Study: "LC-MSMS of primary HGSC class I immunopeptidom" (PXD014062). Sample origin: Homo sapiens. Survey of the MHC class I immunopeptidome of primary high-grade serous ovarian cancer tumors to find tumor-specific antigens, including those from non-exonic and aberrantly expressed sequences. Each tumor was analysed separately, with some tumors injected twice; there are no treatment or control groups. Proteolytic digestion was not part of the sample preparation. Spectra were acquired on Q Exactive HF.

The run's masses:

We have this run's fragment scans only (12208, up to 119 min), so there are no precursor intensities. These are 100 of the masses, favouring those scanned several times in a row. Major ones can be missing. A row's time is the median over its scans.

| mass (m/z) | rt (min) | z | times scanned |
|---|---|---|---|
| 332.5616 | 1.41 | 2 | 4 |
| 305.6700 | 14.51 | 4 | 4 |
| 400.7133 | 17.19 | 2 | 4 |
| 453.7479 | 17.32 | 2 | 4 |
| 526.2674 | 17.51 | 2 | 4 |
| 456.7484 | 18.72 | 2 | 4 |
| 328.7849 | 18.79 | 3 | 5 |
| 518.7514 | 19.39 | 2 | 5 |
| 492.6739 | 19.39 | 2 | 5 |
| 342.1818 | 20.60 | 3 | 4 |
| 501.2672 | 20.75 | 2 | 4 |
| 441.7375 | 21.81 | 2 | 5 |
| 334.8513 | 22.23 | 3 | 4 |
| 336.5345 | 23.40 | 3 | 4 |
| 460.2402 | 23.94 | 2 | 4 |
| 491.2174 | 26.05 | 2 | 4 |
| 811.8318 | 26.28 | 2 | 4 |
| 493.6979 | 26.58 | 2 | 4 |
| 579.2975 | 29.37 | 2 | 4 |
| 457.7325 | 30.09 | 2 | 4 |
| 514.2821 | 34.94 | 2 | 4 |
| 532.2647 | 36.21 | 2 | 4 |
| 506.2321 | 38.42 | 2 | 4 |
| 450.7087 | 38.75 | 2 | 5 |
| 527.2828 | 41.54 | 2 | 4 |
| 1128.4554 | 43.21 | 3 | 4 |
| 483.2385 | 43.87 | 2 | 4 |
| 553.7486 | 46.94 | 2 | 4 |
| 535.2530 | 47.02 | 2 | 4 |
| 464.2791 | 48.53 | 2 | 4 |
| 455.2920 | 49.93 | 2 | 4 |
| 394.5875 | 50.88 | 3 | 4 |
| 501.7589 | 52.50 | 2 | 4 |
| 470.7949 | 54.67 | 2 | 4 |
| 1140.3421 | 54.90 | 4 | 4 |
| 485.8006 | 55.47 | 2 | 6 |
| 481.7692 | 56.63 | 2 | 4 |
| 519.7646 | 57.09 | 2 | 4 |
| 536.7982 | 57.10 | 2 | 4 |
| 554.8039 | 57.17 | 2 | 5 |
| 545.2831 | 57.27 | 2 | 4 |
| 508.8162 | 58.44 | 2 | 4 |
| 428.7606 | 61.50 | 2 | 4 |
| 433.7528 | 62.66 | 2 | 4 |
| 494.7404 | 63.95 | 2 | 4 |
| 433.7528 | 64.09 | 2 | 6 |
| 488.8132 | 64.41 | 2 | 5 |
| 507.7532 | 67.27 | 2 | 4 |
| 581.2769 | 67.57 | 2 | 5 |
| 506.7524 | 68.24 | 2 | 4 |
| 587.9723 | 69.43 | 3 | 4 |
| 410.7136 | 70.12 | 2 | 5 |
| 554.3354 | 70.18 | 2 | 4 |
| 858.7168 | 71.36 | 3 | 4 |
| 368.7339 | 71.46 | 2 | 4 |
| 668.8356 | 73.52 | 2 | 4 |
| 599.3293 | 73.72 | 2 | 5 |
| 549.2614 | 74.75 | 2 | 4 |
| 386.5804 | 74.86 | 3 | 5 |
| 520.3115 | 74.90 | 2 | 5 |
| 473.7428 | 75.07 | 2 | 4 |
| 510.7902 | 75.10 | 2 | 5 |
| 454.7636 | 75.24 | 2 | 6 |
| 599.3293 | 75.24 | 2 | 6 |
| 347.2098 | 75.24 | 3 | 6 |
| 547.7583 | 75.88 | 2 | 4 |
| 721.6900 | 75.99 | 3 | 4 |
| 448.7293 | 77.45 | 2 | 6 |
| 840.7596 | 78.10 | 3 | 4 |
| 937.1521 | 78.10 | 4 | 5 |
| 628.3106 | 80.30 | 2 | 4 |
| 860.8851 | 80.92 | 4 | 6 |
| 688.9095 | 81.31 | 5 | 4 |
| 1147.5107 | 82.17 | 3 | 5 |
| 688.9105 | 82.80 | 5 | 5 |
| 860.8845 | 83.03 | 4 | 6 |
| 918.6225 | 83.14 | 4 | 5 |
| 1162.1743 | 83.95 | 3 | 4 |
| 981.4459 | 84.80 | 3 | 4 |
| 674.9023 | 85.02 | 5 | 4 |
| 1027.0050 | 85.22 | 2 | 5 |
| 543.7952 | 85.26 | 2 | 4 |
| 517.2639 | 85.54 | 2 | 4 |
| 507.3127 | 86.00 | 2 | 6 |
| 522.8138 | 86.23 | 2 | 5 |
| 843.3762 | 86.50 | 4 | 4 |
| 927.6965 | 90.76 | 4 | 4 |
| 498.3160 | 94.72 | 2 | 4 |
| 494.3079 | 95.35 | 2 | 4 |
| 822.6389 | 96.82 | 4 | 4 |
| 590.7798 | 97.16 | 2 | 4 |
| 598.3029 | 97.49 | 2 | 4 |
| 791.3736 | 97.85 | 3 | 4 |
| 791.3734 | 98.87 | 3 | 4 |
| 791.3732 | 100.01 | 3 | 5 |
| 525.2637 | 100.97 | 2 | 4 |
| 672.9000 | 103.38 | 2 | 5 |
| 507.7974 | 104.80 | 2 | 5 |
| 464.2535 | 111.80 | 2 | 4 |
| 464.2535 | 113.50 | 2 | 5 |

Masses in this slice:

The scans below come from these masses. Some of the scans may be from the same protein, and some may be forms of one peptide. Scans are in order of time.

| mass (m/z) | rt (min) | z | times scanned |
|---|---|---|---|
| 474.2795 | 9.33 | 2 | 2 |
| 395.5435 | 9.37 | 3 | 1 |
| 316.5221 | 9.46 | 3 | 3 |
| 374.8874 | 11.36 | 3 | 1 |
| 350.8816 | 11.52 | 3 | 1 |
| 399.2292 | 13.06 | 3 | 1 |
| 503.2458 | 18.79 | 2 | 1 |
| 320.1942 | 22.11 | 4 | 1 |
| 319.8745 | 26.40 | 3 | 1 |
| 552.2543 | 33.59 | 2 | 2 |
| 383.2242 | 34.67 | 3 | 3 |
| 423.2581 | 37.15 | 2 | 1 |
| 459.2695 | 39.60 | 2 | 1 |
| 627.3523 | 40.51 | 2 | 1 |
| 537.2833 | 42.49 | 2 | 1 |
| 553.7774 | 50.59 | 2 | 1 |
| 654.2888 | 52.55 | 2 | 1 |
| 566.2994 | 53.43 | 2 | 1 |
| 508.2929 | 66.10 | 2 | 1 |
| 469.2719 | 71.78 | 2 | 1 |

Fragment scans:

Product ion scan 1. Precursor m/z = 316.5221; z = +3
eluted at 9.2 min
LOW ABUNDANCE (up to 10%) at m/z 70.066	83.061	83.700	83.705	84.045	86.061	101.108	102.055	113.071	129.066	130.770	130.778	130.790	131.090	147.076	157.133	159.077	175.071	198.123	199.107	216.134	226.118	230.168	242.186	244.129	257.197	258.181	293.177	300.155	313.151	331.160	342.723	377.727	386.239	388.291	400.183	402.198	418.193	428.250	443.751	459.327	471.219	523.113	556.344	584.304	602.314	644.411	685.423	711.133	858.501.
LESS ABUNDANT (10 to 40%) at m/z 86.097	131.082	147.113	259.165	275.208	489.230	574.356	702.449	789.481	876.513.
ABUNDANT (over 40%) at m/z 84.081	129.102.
Candidates: {"ASSKDAIKK": "confident, 99%"}
Protein: Cofilin-1 (CFL1, P23528) (or a close relative)
Assigned peaks: 84.081 [immonium K-NH3], 86.097 [immonium L/I], 101.108 [immonium K], 129.102 [y1-H2O], 131.082 [a2], 147.076 [internal SS-CO], 147.113 [y1], 159.077 [b2], 175.071 [internal SS], 198.123 [internal SK-H2O], 216.134 [internal SK], 230.168 [y4²⁺], 242.186 [internal IK], 244.129 [internal KD], 257.197 [y2-H2O], 258.181 [y2-NH3], 275.208 [y2], 300.155 [internal DAI], 313.151 [internal SKD-H2O], 331.160 [internal SKD], 342.723 [y6-H2O²⁺], 386.239 [y7-H2O²⁺], 388.291 [y3], 402.198 [internal SKDA], 418.193 [internal SSKD], 428.250 [internal KDAI], 459.327 [y4], 471.219 [b5-H2O], 489.230 [b5], 556.344 [y5-H2O], 574.356 [y5], 685.423 [y6-NH3], 702.449 [y6], 789.481 [y7], 858.501 [y8-H2O], 876.513 [y8]

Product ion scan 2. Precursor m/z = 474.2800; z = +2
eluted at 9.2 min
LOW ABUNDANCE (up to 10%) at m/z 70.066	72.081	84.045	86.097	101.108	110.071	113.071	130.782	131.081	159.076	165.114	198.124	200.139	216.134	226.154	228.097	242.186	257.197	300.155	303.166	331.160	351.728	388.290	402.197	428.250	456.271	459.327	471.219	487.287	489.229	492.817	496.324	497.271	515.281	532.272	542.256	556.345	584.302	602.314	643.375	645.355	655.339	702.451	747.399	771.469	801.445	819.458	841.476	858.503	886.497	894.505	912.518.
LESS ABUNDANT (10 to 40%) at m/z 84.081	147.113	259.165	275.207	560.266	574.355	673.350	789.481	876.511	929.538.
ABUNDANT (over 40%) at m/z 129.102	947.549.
The same neutral mass as scan 1, at another charge and at about the same time. The peaks in common include that scan's y1, y2, y3, y4, y5, y6, y7 and y8.
Candidates: {"ASSKDAIKK": "confident, 99%"}
Protein: Cofilin-1 (CFL1, P23528) (or a close relative)
Assigned peaks: 84.081 [immonium K-NH3], 86.097 [immonium L/I], 101.108 [immonium K], 129.102 [y1-H2O], 131.081 [a2], 147.113 [y1], 159.076 [b2], 228.097 [b3-H2O], 257.197 [y2-H2O], 275.207 [y2], 300.155 [internal DAI], 303.166 [internal SSK], 331.160 [internal SKD], 351.728 [y6²⁺], 388.290 [y3], 402.197 [internal SKDA], 428.250 [internal KDAI], 459.327 [y4], 471.219 [b5-H2O], 489.229 [b5], 532.272 [a6], 542.256 [b6-H2O], 556.345 [y5-H2O], 560.266 [b6], 574.355 [y5], 645.355 [a7], 655.339 [b7-H2O], 673.350 [b7], 702.451 [y6], 771.469 [y7-H2O], 789.481 [y7], 801.445 [b8], 858.503 [y8-H2O], 876.511 [y8], 947.549 [p]

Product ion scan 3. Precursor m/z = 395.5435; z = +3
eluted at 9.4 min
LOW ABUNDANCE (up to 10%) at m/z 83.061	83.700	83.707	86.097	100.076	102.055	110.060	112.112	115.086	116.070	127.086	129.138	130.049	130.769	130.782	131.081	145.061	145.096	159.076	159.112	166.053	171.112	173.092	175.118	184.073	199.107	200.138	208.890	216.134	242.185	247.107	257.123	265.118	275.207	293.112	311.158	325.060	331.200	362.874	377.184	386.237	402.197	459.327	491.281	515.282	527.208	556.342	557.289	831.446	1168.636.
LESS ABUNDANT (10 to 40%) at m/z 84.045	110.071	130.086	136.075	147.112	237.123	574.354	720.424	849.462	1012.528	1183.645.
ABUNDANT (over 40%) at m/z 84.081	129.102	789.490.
Candidates: {"ATYETKESKK": "confident, 99%"}
Protein: Cofilin-1 (CFL1, P23528) (or a close relative)
Assigned peaks: 84.045 [immonium E-H2O], 84.081 [immonium K-NH3], 102.055 [immonium E], 129.102 [y1-H2O], 130.086 [y1-NH3], 136.075 [immonium Y], 145.096 [a2], 147.112 [y1], 173.092 [b2], 275.207 [y2], 491.281 [y4], 557.289 [y9²⁺], 720.424 [y6], 849.462 [y7], 1012.528 [y8]

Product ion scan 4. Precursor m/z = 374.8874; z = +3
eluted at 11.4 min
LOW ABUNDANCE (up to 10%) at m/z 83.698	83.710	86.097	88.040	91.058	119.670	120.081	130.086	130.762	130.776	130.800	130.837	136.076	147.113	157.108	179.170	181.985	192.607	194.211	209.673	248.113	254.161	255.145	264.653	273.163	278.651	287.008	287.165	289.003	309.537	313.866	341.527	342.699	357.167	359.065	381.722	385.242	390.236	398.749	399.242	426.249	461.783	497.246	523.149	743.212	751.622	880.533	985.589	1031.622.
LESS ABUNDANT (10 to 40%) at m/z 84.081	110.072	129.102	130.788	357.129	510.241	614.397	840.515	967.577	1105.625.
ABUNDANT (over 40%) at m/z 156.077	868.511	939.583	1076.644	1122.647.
Candidates: {"RRNEKIAVH": "confident, 99%"}
Protein: Large ribosomal subunit protein uL5 (RPL11, P62913)
Assigned peaks: 84.081 [immonium K-NH3], 86.097 [immonium L/I], 110.072 [immonium H], 156.077 [y1], 157.108 [b2²⁺], 255.145 [y2], 278.651 [b4²⁺], 342.699 [b5²⁺], 390.236 [b6-H2O²⁺], 399.242 [b6²⁺], 426.249 [b7-NH3²⁺], 840.515 [a7], 868.511 [b7], 939.583 [a8], 967.577 [b8], 1122.647 [p]

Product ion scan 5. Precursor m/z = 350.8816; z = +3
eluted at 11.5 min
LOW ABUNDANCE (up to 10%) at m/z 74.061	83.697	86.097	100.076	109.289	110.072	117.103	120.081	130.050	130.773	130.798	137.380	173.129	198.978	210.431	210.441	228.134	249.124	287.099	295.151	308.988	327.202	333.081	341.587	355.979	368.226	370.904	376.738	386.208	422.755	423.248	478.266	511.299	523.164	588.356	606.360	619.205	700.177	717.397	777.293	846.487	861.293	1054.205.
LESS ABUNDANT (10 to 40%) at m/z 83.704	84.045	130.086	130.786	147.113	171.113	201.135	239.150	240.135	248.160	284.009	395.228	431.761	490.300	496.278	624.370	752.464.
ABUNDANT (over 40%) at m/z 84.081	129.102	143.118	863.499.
Candidates: {"AVQKKTFTK": "confident, 99%"}
Protein: Spectrin beta chain, non-erythrocytic 1 (SPTBN1, Q01082) (or a close relative)
Assigned peaks: 74.061 [y1²⁺], 84.045 [immonium Q-NH3], 84.081 [immonium K-NH3], 120.081 [immonium F], 129.102 [y1-H2O], 130.086 [y1-NH3], 143.118 [a2], 147.113 [y1], 171.113 [b2], 228.134 [internal VQ], 248.160 [y2], 249.124 [internal TF], 327.202 [y8³⁺], 368.226 [y6-NH3²⁺], 376.738 [y6²⁺], 395.228 [y3], 431.761 [y7-H2O²⁺], 478.266 [y4-H2O], 490.300 [y8²⁺], 496.278 [y4], 606.360 [y5-H2O], 624.370 [y5], 752.464 [y6], 863.499 [y7-NH3]

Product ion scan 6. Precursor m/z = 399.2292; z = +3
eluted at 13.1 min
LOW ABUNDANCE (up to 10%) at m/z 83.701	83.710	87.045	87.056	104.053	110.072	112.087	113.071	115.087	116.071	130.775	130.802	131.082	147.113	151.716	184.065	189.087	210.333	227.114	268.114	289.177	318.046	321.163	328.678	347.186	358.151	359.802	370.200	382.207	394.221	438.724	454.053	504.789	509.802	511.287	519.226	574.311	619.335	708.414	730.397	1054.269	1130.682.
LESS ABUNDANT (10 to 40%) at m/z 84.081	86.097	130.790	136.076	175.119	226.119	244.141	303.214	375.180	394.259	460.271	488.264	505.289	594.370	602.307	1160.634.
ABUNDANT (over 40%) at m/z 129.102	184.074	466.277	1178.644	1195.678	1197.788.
Candidates: {"SRMINKYKR": "confident, 99%"}
Protein: Putative lipid scramblase CLPTM1 (CLPTM1, O96005)
Assigned peaks: 84.081 [immonium K-NH3], 86.097 [immonium L/I], 87.056 [immonium N], 104.053 [immonium M], 112.087 [immonium R-NH3], 136.076 [immonium Y], 175.119 [y1], 227.114 [b2-NH3], 244.141 [b2], 289.177 [y4-NH3²⁺], 303.214 [y2], 347.186 [a3], 358.151 [b3-NH3], 375.180 [b3], 438.724 [b7-NH3²⁺], 460.271 [a4], 466.277 [y3], 488.264 [b4], 511.287 [b8²⁺], 574.311 [a5], 594.370 [y4], 602.307 [b5], 708.414 [y5], 730.397 [b6], 1195.678 [p]

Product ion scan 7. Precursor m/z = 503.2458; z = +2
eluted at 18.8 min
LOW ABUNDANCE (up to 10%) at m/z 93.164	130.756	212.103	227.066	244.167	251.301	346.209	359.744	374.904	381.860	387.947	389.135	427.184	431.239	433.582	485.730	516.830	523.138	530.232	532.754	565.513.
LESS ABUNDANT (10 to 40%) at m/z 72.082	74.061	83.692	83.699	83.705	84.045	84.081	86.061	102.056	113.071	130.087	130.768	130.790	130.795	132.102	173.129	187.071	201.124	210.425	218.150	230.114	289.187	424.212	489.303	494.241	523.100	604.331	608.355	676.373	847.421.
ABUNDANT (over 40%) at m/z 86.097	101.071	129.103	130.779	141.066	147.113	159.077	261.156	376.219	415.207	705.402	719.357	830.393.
Candidates: {"GTQDDISAAK": "confident, 99%"}
Protein: E3 ubiquitin-protein ligase DTX3L (DTX3L, Q8TDB6)
Assigned peaks: 74.061 [immonium T], 84.045 [immonium Q-NH3], 84.081 [immonium K-NH3], 86.097 [immonium L/I], 101.071 [immonium Q], 129.103 [y1-H2O], 130.087 [y1-NH3], 141.066 [b2-H2O], 147.113 [y1], 159.077 [b2], 201.124 [y2-NH3], 212.103 [internal TQ-H2O], 218.150 [y2], 230.114 [internal TQ], 289.187 [y3], 376.219 [y4], 415.207 [y8-H2O²⁺], 424.212 [y8²⁺], 489.303 [y5], 494.241 [p-H2O²⁺], 604.331 [y6], 719.357 [y7], 830.393 [y8-NH3], 847.421 [y8]

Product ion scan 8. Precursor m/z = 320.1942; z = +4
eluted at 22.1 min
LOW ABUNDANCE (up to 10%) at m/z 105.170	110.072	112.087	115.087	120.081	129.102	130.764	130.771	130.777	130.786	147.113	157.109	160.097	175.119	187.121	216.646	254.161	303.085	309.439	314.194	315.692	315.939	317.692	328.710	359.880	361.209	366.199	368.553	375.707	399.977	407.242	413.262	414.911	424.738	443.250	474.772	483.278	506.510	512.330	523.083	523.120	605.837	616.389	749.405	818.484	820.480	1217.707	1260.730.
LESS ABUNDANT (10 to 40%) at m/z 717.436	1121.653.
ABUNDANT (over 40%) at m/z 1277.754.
Candidates: {"RRFTTSVVRR": "confident, 99%"}
Protein: Cytochrome c oxidase subunit 7C, mitochondrial (COX7C, P15954)
Assigned peaks: 112.087 [immonium R-NH3], 120.081 [immonium F], 157.109 [b2²⁺], 175.119 [y1], 314.194 [y2-NH3], 315.692 [p-H2O⁴⁺], 315.939 [p-NH3⁴⁺], 366.199 [b6-H2O²⁺], 368.553 [b9³⁺], 413.262 [y3-NH3], 424.738 [b7²⁺], 443.250 [b3-NH3], 483.278 [y8²⁺], 512.330 [y4-NH3], 616.389 [y5], 717.436 [y6], 749.405 [b6], 818.484 [y7], 1121.653 [y9], 1277.754 [p]

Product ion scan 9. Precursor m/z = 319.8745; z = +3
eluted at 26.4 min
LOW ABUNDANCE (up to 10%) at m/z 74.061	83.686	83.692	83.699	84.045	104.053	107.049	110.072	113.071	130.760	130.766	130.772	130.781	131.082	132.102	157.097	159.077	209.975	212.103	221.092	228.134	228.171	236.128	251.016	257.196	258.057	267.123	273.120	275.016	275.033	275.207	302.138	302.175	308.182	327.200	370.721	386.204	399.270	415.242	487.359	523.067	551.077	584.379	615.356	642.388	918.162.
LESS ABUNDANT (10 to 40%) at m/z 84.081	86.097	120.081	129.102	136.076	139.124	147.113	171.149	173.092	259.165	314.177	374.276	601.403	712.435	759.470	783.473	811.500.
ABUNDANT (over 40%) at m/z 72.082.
Candidates: {"VVGTNIVKK": "confident, 99%"}
Protein: Nucleolar pre-ribosomal-associated protein 1 (URB1, O60287)
Assigned peaks: 72.082 [immonium V], 74.061 [y1²⁺], 84.081 [immonium K-NH3], 86.097 [immonium L/I], 129.102 [y1-H2O], 147.113 [y1], 171.149 [a2], 228.171 [a3], 257.196 [y2-H2O], 273.120 [internal GTN], 275.207 [y2], 327.200 [internal NIV], 374.276 [y3], 386.204 [internal GTNI], 487.359 [y4], 584.379 [y5-NH3], 601.403 [y5], 759.470 [y7], 811.500 [b8]

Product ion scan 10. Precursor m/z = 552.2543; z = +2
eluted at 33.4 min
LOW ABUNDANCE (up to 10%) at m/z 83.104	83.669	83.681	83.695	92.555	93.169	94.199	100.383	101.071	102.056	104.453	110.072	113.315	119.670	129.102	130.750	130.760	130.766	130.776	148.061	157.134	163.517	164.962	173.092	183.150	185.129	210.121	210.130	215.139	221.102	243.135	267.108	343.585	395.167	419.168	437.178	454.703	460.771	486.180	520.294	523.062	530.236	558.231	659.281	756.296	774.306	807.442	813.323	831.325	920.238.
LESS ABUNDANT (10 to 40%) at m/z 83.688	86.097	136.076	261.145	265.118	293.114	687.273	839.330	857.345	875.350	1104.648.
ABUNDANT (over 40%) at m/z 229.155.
Candidates: {"YEQHESTPL": "confident, 99%"}
Protein: Fibronectin (FN1, P02751)
Assigned peaks: 86.097 [immonium L/I], 101.071 [immonium Q], 102.056 [immonium E], 110.072 [immonium H], 136.076 [immonium Y], 229.155 [y2], 265.118 [a2], 267.108 [internal HE], 293.114 [b2], 395.167 [internal EQH], 530.236 [a4], 558.231 [b4], 659.281 [a5], 687.273 [b5], 756.296 [b6-H2O], 774.306 [b6], 857.345 [b7-H2O], 875.350 [b7]

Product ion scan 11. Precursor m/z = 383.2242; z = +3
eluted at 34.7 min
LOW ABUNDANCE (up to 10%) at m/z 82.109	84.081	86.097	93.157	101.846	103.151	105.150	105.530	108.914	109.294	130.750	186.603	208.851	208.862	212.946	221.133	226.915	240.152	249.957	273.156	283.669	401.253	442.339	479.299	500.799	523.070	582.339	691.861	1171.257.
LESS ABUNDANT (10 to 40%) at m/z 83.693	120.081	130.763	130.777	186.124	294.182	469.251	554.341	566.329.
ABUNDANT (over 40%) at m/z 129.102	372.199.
Candidates: {"SRAGPLSGKKF": "confident, 99%"}
Protein: Probable ATP-dependent RNA helicase DDX5 (DDX5, P17844)
Assigned peaks: 84.081 [immonium K-NH3], 86.097 [immonium L/I], 120.081 [immonium F], 186.124 [internal GK], 186.603 [b4²⁺], 240.152 [y4²⁺], 273.156 [internal SGK], 283.669 [y5²⁺], 294.182 [y2], 372.199 [b4], 401.253 [internal SGKK], 469.251 [b5], 479.299 [y4], 554.341 [a6], 566.329 [y5], 582.339 [b6]

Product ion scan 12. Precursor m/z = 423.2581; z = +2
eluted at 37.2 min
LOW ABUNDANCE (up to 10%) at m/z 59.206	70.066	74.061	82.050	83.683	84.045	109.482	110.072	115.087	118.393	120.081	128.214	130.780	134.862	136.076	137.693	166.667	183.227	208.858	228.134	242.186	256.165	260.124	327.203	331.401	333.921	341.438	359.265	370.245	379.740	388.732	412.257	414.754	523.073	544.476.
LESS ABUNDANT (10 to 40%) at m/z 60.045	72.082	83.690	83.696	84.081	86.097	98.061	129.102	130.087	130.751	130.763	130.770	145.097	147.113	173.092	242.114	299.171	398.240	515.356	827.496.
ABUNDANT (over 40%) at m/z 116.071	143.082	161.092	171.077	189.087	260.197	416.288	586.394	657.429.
Candidates: {"STAAVGVLK": "confident, 99%"}
Protein: Lysine-specific demethylase 9 (RSBN1, Q5VWQ0)
Assigned peaks: 60.045 [a1], 72.082 [immonium V], 74.061 [immonium T], 84.081 [immonium K-NH3], 86.097 [immonium L/I], 115.087 [internal AA-CO], 129.102 [y1-H2O], 130.087 [y1-NH3], 143.082 [internal AA], 145.097 [internal TA-CO], 147.113 [y1], 161.092 [a2], 171.077 [b2-H2O], 173.092 [internal TA], 189.087 [b2], 228.134 [internal AVG], 242.114 [b3-H2O], 242.186 [y2-H2O], 256.165 [internal VGV], 260.124 [b3], 260.197 [y2], 299.171 [internal AAVG], 327.203 [internal AVGV], 359.265 [y3], 379.740 [y8²⁺], 416.288 [y4], 515.356 [y5], 586.394 [y6], 657.429 [y7]

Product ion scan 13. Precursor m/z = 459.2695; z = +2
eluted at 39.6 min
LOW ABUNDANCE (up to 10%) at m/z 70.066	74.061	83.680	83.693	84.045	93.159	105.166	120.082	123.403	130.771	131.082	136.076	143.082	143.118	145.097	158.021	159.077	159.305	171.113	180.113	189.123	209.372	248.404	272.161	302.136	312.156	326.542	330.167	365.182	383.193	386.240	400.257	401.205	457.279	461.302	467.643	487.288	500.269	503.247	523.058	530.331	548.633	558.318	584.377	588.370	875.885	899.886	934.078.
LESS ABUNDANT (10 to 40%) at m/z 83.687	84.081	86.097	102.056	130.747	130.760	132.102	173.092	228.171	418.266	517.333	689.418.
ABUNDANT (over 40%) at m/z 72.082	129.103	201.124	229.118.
Candidates: {"VETAVKSAL": "confident, 99%"}
Protein: L-amino-acid oxidase (IL4I1, Q96RQ9)
Assigned peaks: 72.082 [immonium V], 74.061 [immonium T], 84.045 [immonium E-H2O], 84.081 [immonium K-NH3], 86.097 [immonium L/I], 102.056 [immonium E], 131.082 [internal SA-CO], 132.102 [y1], 143.118 [internal AV-CO], 145.097 [internal TA-CO], 159.077 [internal SA], 171.113 [internal AV], 173.092 [internal TA], 201.124 [a2], 228.171 [internal VK], 229.118 [b2], 272.161 [y3-H2O], 302.136 [internal ETA], 312.156 [b3-H2O], 330.167 [b3], 383.193 [b4-H2O], 386.240 [internal AVKS], 400.257 [y4-H2O], 401.205 [b4], 418.266 [y4], 500.269 [b5], 517.333 [y5], 588.370 [y6], 689.418 [y7]

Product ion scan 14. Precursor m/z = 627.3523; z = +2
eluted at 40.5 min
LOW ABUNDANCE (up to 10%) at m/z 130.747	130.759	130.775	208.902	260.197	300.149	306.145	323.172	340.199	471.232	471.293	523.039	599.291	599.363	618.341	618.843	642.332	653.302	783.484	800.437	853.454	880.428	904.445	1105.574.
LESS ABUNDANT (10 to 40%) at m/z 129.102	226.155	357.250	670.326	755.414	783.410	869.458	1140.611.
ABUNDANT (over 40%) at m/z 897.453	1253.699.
Candidates: {"REANQAINPKL": "confident, 99%"}
Protein: Probable ATP-dependent RNA helicase DDX5 (DDX5, P17844)
Assigned peaks: 226.155 [internal PK], 260.197 [y2], 300.149 [b5²⁺], 340.199 [internal NPK], 357.250 [y3], 471.232 [b4], 471.293 [y4], 599.291 [b5], 618.341 [p-H2O²⁺], 618.843 [p-NH3²⁺], 642.332 [a6], 653.302 [b6-NH3], 670.326 [b6], 755.414 [a7], 783.410 [b7], 869.458 [a8], 880.428 [b8-NH3], 897.453 [b8], 1105.574 [b10-NH3], 1253.699 [p]

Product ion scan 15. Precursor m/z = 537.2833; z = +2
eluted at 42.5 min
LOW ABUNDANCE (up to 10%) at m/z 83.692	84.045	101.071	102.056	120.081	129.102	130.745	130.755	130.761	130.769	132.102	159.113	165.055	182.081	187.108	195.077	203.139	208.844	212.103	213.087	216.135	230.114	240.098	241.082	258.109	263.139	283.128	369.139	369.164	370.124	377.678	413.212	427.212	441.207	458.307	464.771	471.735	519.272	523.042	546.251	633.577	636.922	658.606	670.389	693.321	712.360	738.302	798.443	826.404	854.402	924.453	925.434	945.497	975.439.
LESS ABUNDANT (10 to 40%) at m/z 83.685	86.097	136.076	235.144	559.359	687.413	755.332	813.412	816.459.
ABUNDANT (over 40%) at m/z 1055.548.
Candidates: {"QEEQTRVAL": "confident, 99%"}
Protein: Centrosomal protein of 55 kDa (CEP55, Q53EZ4)
Assigned peaks: 84.045 [immonium E-H2O], 86.097 [immonium L/I], 101.071 [a1], 102.056 [immonium E], 132.102 [y1], 203.139 [y2], 230.114 [a2], 240.098 [b2-H2O], 241.082 [b2-NH3], 258.109 [b2], 369.139 [b3-H2O], 370.124 [b3-NH3], 377.678 [b6-H2O²⁺], 427.212 [b7-H2O²⁺], 458.307 [y4], 471.735 [b8²⁺], 559.359 [y5], 670.389 [y6-NH3], 687.413 [y6], 755.332 [b6-NH3], 798.443 [y7-H2O], 816.459 [y7], 854.402 [b7-NH3], 924.453 [b8-H2O], 925.434 [b8-NH3], 945.497 [y8]

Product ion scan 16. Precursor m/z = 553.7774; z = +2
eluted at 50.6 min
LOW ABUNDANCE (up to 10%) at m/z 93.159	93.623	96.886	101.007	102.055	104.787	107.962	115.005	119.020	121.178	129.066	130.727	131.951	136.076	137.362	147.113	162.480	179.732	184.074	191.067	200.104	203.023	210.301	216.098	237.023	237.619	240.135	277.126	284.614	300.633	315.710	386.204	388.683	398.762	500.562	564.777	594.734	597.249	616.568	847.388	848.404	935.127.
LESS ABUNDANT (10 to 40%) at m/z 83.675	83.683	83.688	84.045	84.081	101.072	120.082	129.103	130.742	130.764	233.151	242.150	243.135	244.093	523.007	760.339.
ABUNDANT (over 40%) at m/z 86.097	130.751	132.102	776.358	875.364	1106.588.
Candidates: {"KEQFNEAQL": "leaning, 80%", "none of these": "doubtful, 20%"}
Protein: Nuclear factor erythroid 2-related factor 2 (NFE2L2, Q16236), if the peptide is right
Assigned peaks: 84.045 [immonium E-H2O], 84.081 [immonium K-NH3], 86.097 [immonium L/I], 101.072 [immonium Q], 102.055 [immonium E], 120.082 [immonium F], 132.102 [y1], 240.135 [b2-H2O], 242.150 [y2-H2O], 243.135 [y2-NH3], 386.204 [b3], 388.683 [b6²⁺], 776.358 [b6], 847.388 [b7]

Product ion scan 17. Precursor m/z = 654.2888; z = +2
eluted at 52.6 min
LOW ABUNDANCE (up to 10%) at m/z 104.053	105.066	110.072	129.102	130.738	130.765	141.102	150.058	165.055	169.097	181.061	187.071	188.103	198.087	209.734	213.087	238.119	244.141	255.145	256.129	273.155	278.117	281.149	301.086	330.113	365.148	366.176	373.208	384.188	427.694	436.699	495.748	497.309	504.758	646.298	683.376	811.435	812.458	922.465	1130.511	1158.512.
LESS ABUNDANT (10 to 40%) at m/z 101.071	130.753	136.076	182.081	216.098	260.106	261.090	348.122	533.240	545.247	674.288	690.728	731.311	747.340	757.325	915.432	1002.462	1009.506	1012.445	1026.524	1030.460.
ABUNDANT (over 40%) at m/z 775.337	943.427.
Candidates: {"SRWDETPASQM": "confident, 99%"}
Protein: Splicing factor 3B subunit 1 (SF3B1, O75533)
Assigned peaks: 101.071 [immonium Q], 104.053 [immonium M], 141.102 [internal PA-CO], 150.058 [y1], 169.097 [internal PA], 188.103 [internal SQ-CO], 198.087 [internal SQ-H2O], 216.098 [internal SQ], 238.119 [internal PAS-H2O], 244.141 [b2], 256.129 [internal PAS], 260.106 [y2-H2O], 261.090 [y2-NH3], 278.117 [y2], 348.122 [y3-NH3], 365.148 [y3], 384.188 [internal PASQ], 427.694 [b7-H2O²⁺], 436.699 [b7²⁺], 533.240 [y5], 545.247 [b4], 646.298 [a5], 674.288 [b5], 747.340 [a6], 757.325 [b6-H2O], 775.337 [b6], 915.432 [a8], 943.427 [b8], 1002.462 [a9], 1012.445 [b9-H2O], 1030.460 [b9], 1158.512 [b10]

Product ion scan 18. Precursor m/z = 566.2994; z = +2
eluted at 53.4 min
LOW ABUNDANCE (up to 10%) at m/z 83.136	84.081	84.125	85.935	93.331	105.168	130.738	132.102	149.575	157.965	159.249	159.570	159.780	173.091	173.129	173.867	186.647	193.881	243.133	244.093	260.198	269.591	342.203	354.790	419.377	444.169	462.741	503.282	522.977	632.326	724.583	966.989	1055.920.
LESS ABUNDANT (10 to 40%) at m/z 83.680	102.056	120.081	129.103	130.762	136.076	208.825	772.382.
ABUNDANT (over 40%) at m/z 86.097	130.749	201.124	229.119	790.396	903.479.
Candidates: {"VELSAENEKL": "fairly confident, 95%"}
Protein: CCAAT/enhancer-binding protein delta (CEBPD, P49716)
Assigned peaks: 84.081 [immonium K-NH3], 86.097 [immonium L/I], 102.056 [immonium E], 132.102 [y1], 201.124 [a2], 229.119 [b2], 243.133 [internal EL], 244.093 [internal EN], 260.198 [y2], 342.203 [b3], 503.282 [y4], 632.326 [y5], 772.382 [y7-H2O], 790.396 [y7], 903.479 [y8]

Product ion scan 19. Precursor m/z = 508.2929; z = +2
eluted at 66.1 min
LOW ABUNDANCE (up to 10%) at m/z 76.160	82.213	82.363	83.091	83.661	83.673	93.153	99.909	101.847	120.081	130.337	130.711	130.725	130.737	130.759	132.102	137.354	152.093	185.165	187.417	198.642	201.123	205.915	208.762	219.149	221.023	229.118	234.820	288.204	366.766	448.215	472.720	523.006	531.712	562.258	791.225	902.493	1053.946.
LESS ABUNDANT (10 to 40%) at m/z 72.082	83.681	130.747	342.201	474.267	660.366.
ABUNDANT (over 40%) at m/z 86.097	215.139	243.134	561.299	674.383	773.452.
Candidates: {"LEVLSGERL": "tentative, 50%", "LEVISGERL": "tentative, 50%"}
Protein: Spectrin beta chain, non-erythrocytic 1 (SPTBN1, Q01082) (or a close relative)
Assigned peaks, taking the likeliest candidate: 72.082 [immonium V], 86.097 [immonium L/I], 132.102 [y1], 201.123 [internal LS], 215.139 [a2], 229.118 [internal EV], 243.134 [b2], 288.204 [y2], 342.201 [b3], 474.267 [y4], 561.299 [y5], 674.383 [y6], 773.452 [y7], 902.493 [y8]

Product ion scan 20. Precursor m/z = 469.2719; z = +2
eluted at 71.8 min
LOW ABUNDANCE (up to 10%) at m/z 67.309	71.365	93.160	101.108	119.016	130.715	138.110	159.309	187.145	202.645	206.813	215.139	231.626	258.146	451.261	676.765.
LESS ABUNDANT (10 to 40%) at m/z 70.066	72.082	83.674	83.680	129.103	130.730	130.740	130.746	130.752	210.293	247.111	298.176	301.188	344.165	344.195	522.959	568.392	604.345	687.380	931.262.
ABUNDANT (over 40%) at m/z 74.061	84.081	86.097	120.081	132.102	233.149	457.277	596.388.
Candidates: {"KATGVFTTL": "confident, 99%"}
Protein: Fibronectin (FN1, P02751)
Assigned peaks: 72.082 [immonium V], 74.061 [immonium T], 84.081 [immonium K-NH3], 86.097 [immonium L/I], 101.108 [a1], 120.081 [immonium F], 132.102 [y1], 215.139 [y2-H2O], 233.149 [y2], 258.146 [internal TGV], 301.188 [b3], 344.195 [b7-H2O²⁺], 457.277 [b5], 604.345 [b6], 687.380 [b7-H2O]

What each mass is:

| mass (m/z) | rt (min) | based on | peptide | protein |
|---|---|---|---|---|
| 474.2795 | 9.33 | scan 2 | ASSKDAIKK | CFL1 (or a close relative) |
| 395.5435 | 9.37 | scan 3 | ATYETKESKK | CFL1 (or a close relative) |
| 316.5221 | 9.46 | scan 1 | ASSKDAIKK | CFL1 (or a close relative) |
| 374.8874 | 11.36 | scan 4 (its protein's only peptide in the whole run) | RRNEKIAVH | RPL11 (rests on one peptide) |
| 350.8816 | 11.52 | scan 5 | AVQKKTFTK | SPTBN1 (or a close relative) |
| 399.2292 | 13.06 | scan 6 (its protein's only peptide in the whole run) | SRMINKYKR | CLPTM1 (rests on one peptide) |
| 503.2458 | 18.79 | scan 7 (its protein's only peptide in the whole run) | GTQDDISAAK | DTX3L (rests on one peptide) |
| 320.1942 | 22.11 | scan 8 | RRFTTSVVRR | COX7C |
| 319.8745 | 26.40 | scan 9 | VVGTNIVKK | URB1 |
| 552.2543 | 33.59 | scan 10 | YEQHESTPL | FN1 |
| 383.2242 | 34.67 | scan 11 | SRAGPLSGKKF | DDX5 |
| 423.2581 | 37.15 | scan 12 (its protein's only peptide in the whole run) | STAAVGVLK | RSBN1 (rests on one peptide) |
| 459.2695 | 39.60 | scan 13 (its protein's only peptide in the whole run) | VETAVKSAL | IL4I1 (rests on one peptide) |
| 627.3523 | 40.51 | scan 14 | REANQAINPKL | DDX5 |
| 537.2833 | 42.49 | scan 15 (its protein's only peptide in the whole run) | QEEQTRVAL | CEP55 (rests on one peptide) |
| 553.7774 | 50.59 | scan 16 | KEQFNEAQL (uncertain) | NFE2L2, if the peptide is right |
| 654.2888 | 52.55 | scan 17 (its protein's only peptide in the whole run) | SRWDETPASQM | SF3B1 (rests on one peptide) |
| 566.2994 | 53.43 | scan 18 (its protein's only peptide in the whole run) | VELSAENEKL | CEBPD (rests on one peptide) |
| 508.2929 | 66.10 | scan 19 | LEVLSGERL (I or L uncertain) | SPTBN1 (or a close relative) |
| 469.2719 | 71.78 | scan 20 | KATGVFTTL | FN1 |

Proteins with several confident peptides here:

- Scans 1, 2 and 3: 2 peptides of Cofilin-1 (CFL1, P23528). These scans cover residues 87-96 and 118-126 of its 166 residues. Each could also come from a close relative.
- Scans 5 and 19: 2 peptides of Spectrin beta chain, non-erythrocytic 1 (SPTBN1, Q01082). These scans cover residues 54-62 and 92-100 of its 2364 residues. Each could also come from a close relative.
- Scans 10 and 20: 2 peptides of Fibronectin (FN1, P02751). These scans cover residues 1077-1085 and 1433-1441 of its 2477 residues.
- Scans 11 and 14: 2 peptides of Probable ATP-dependent RNA helicase DDX5 (DDX5, P17844). These scans cover residues 24-34 and 461-471 of its 614 residues.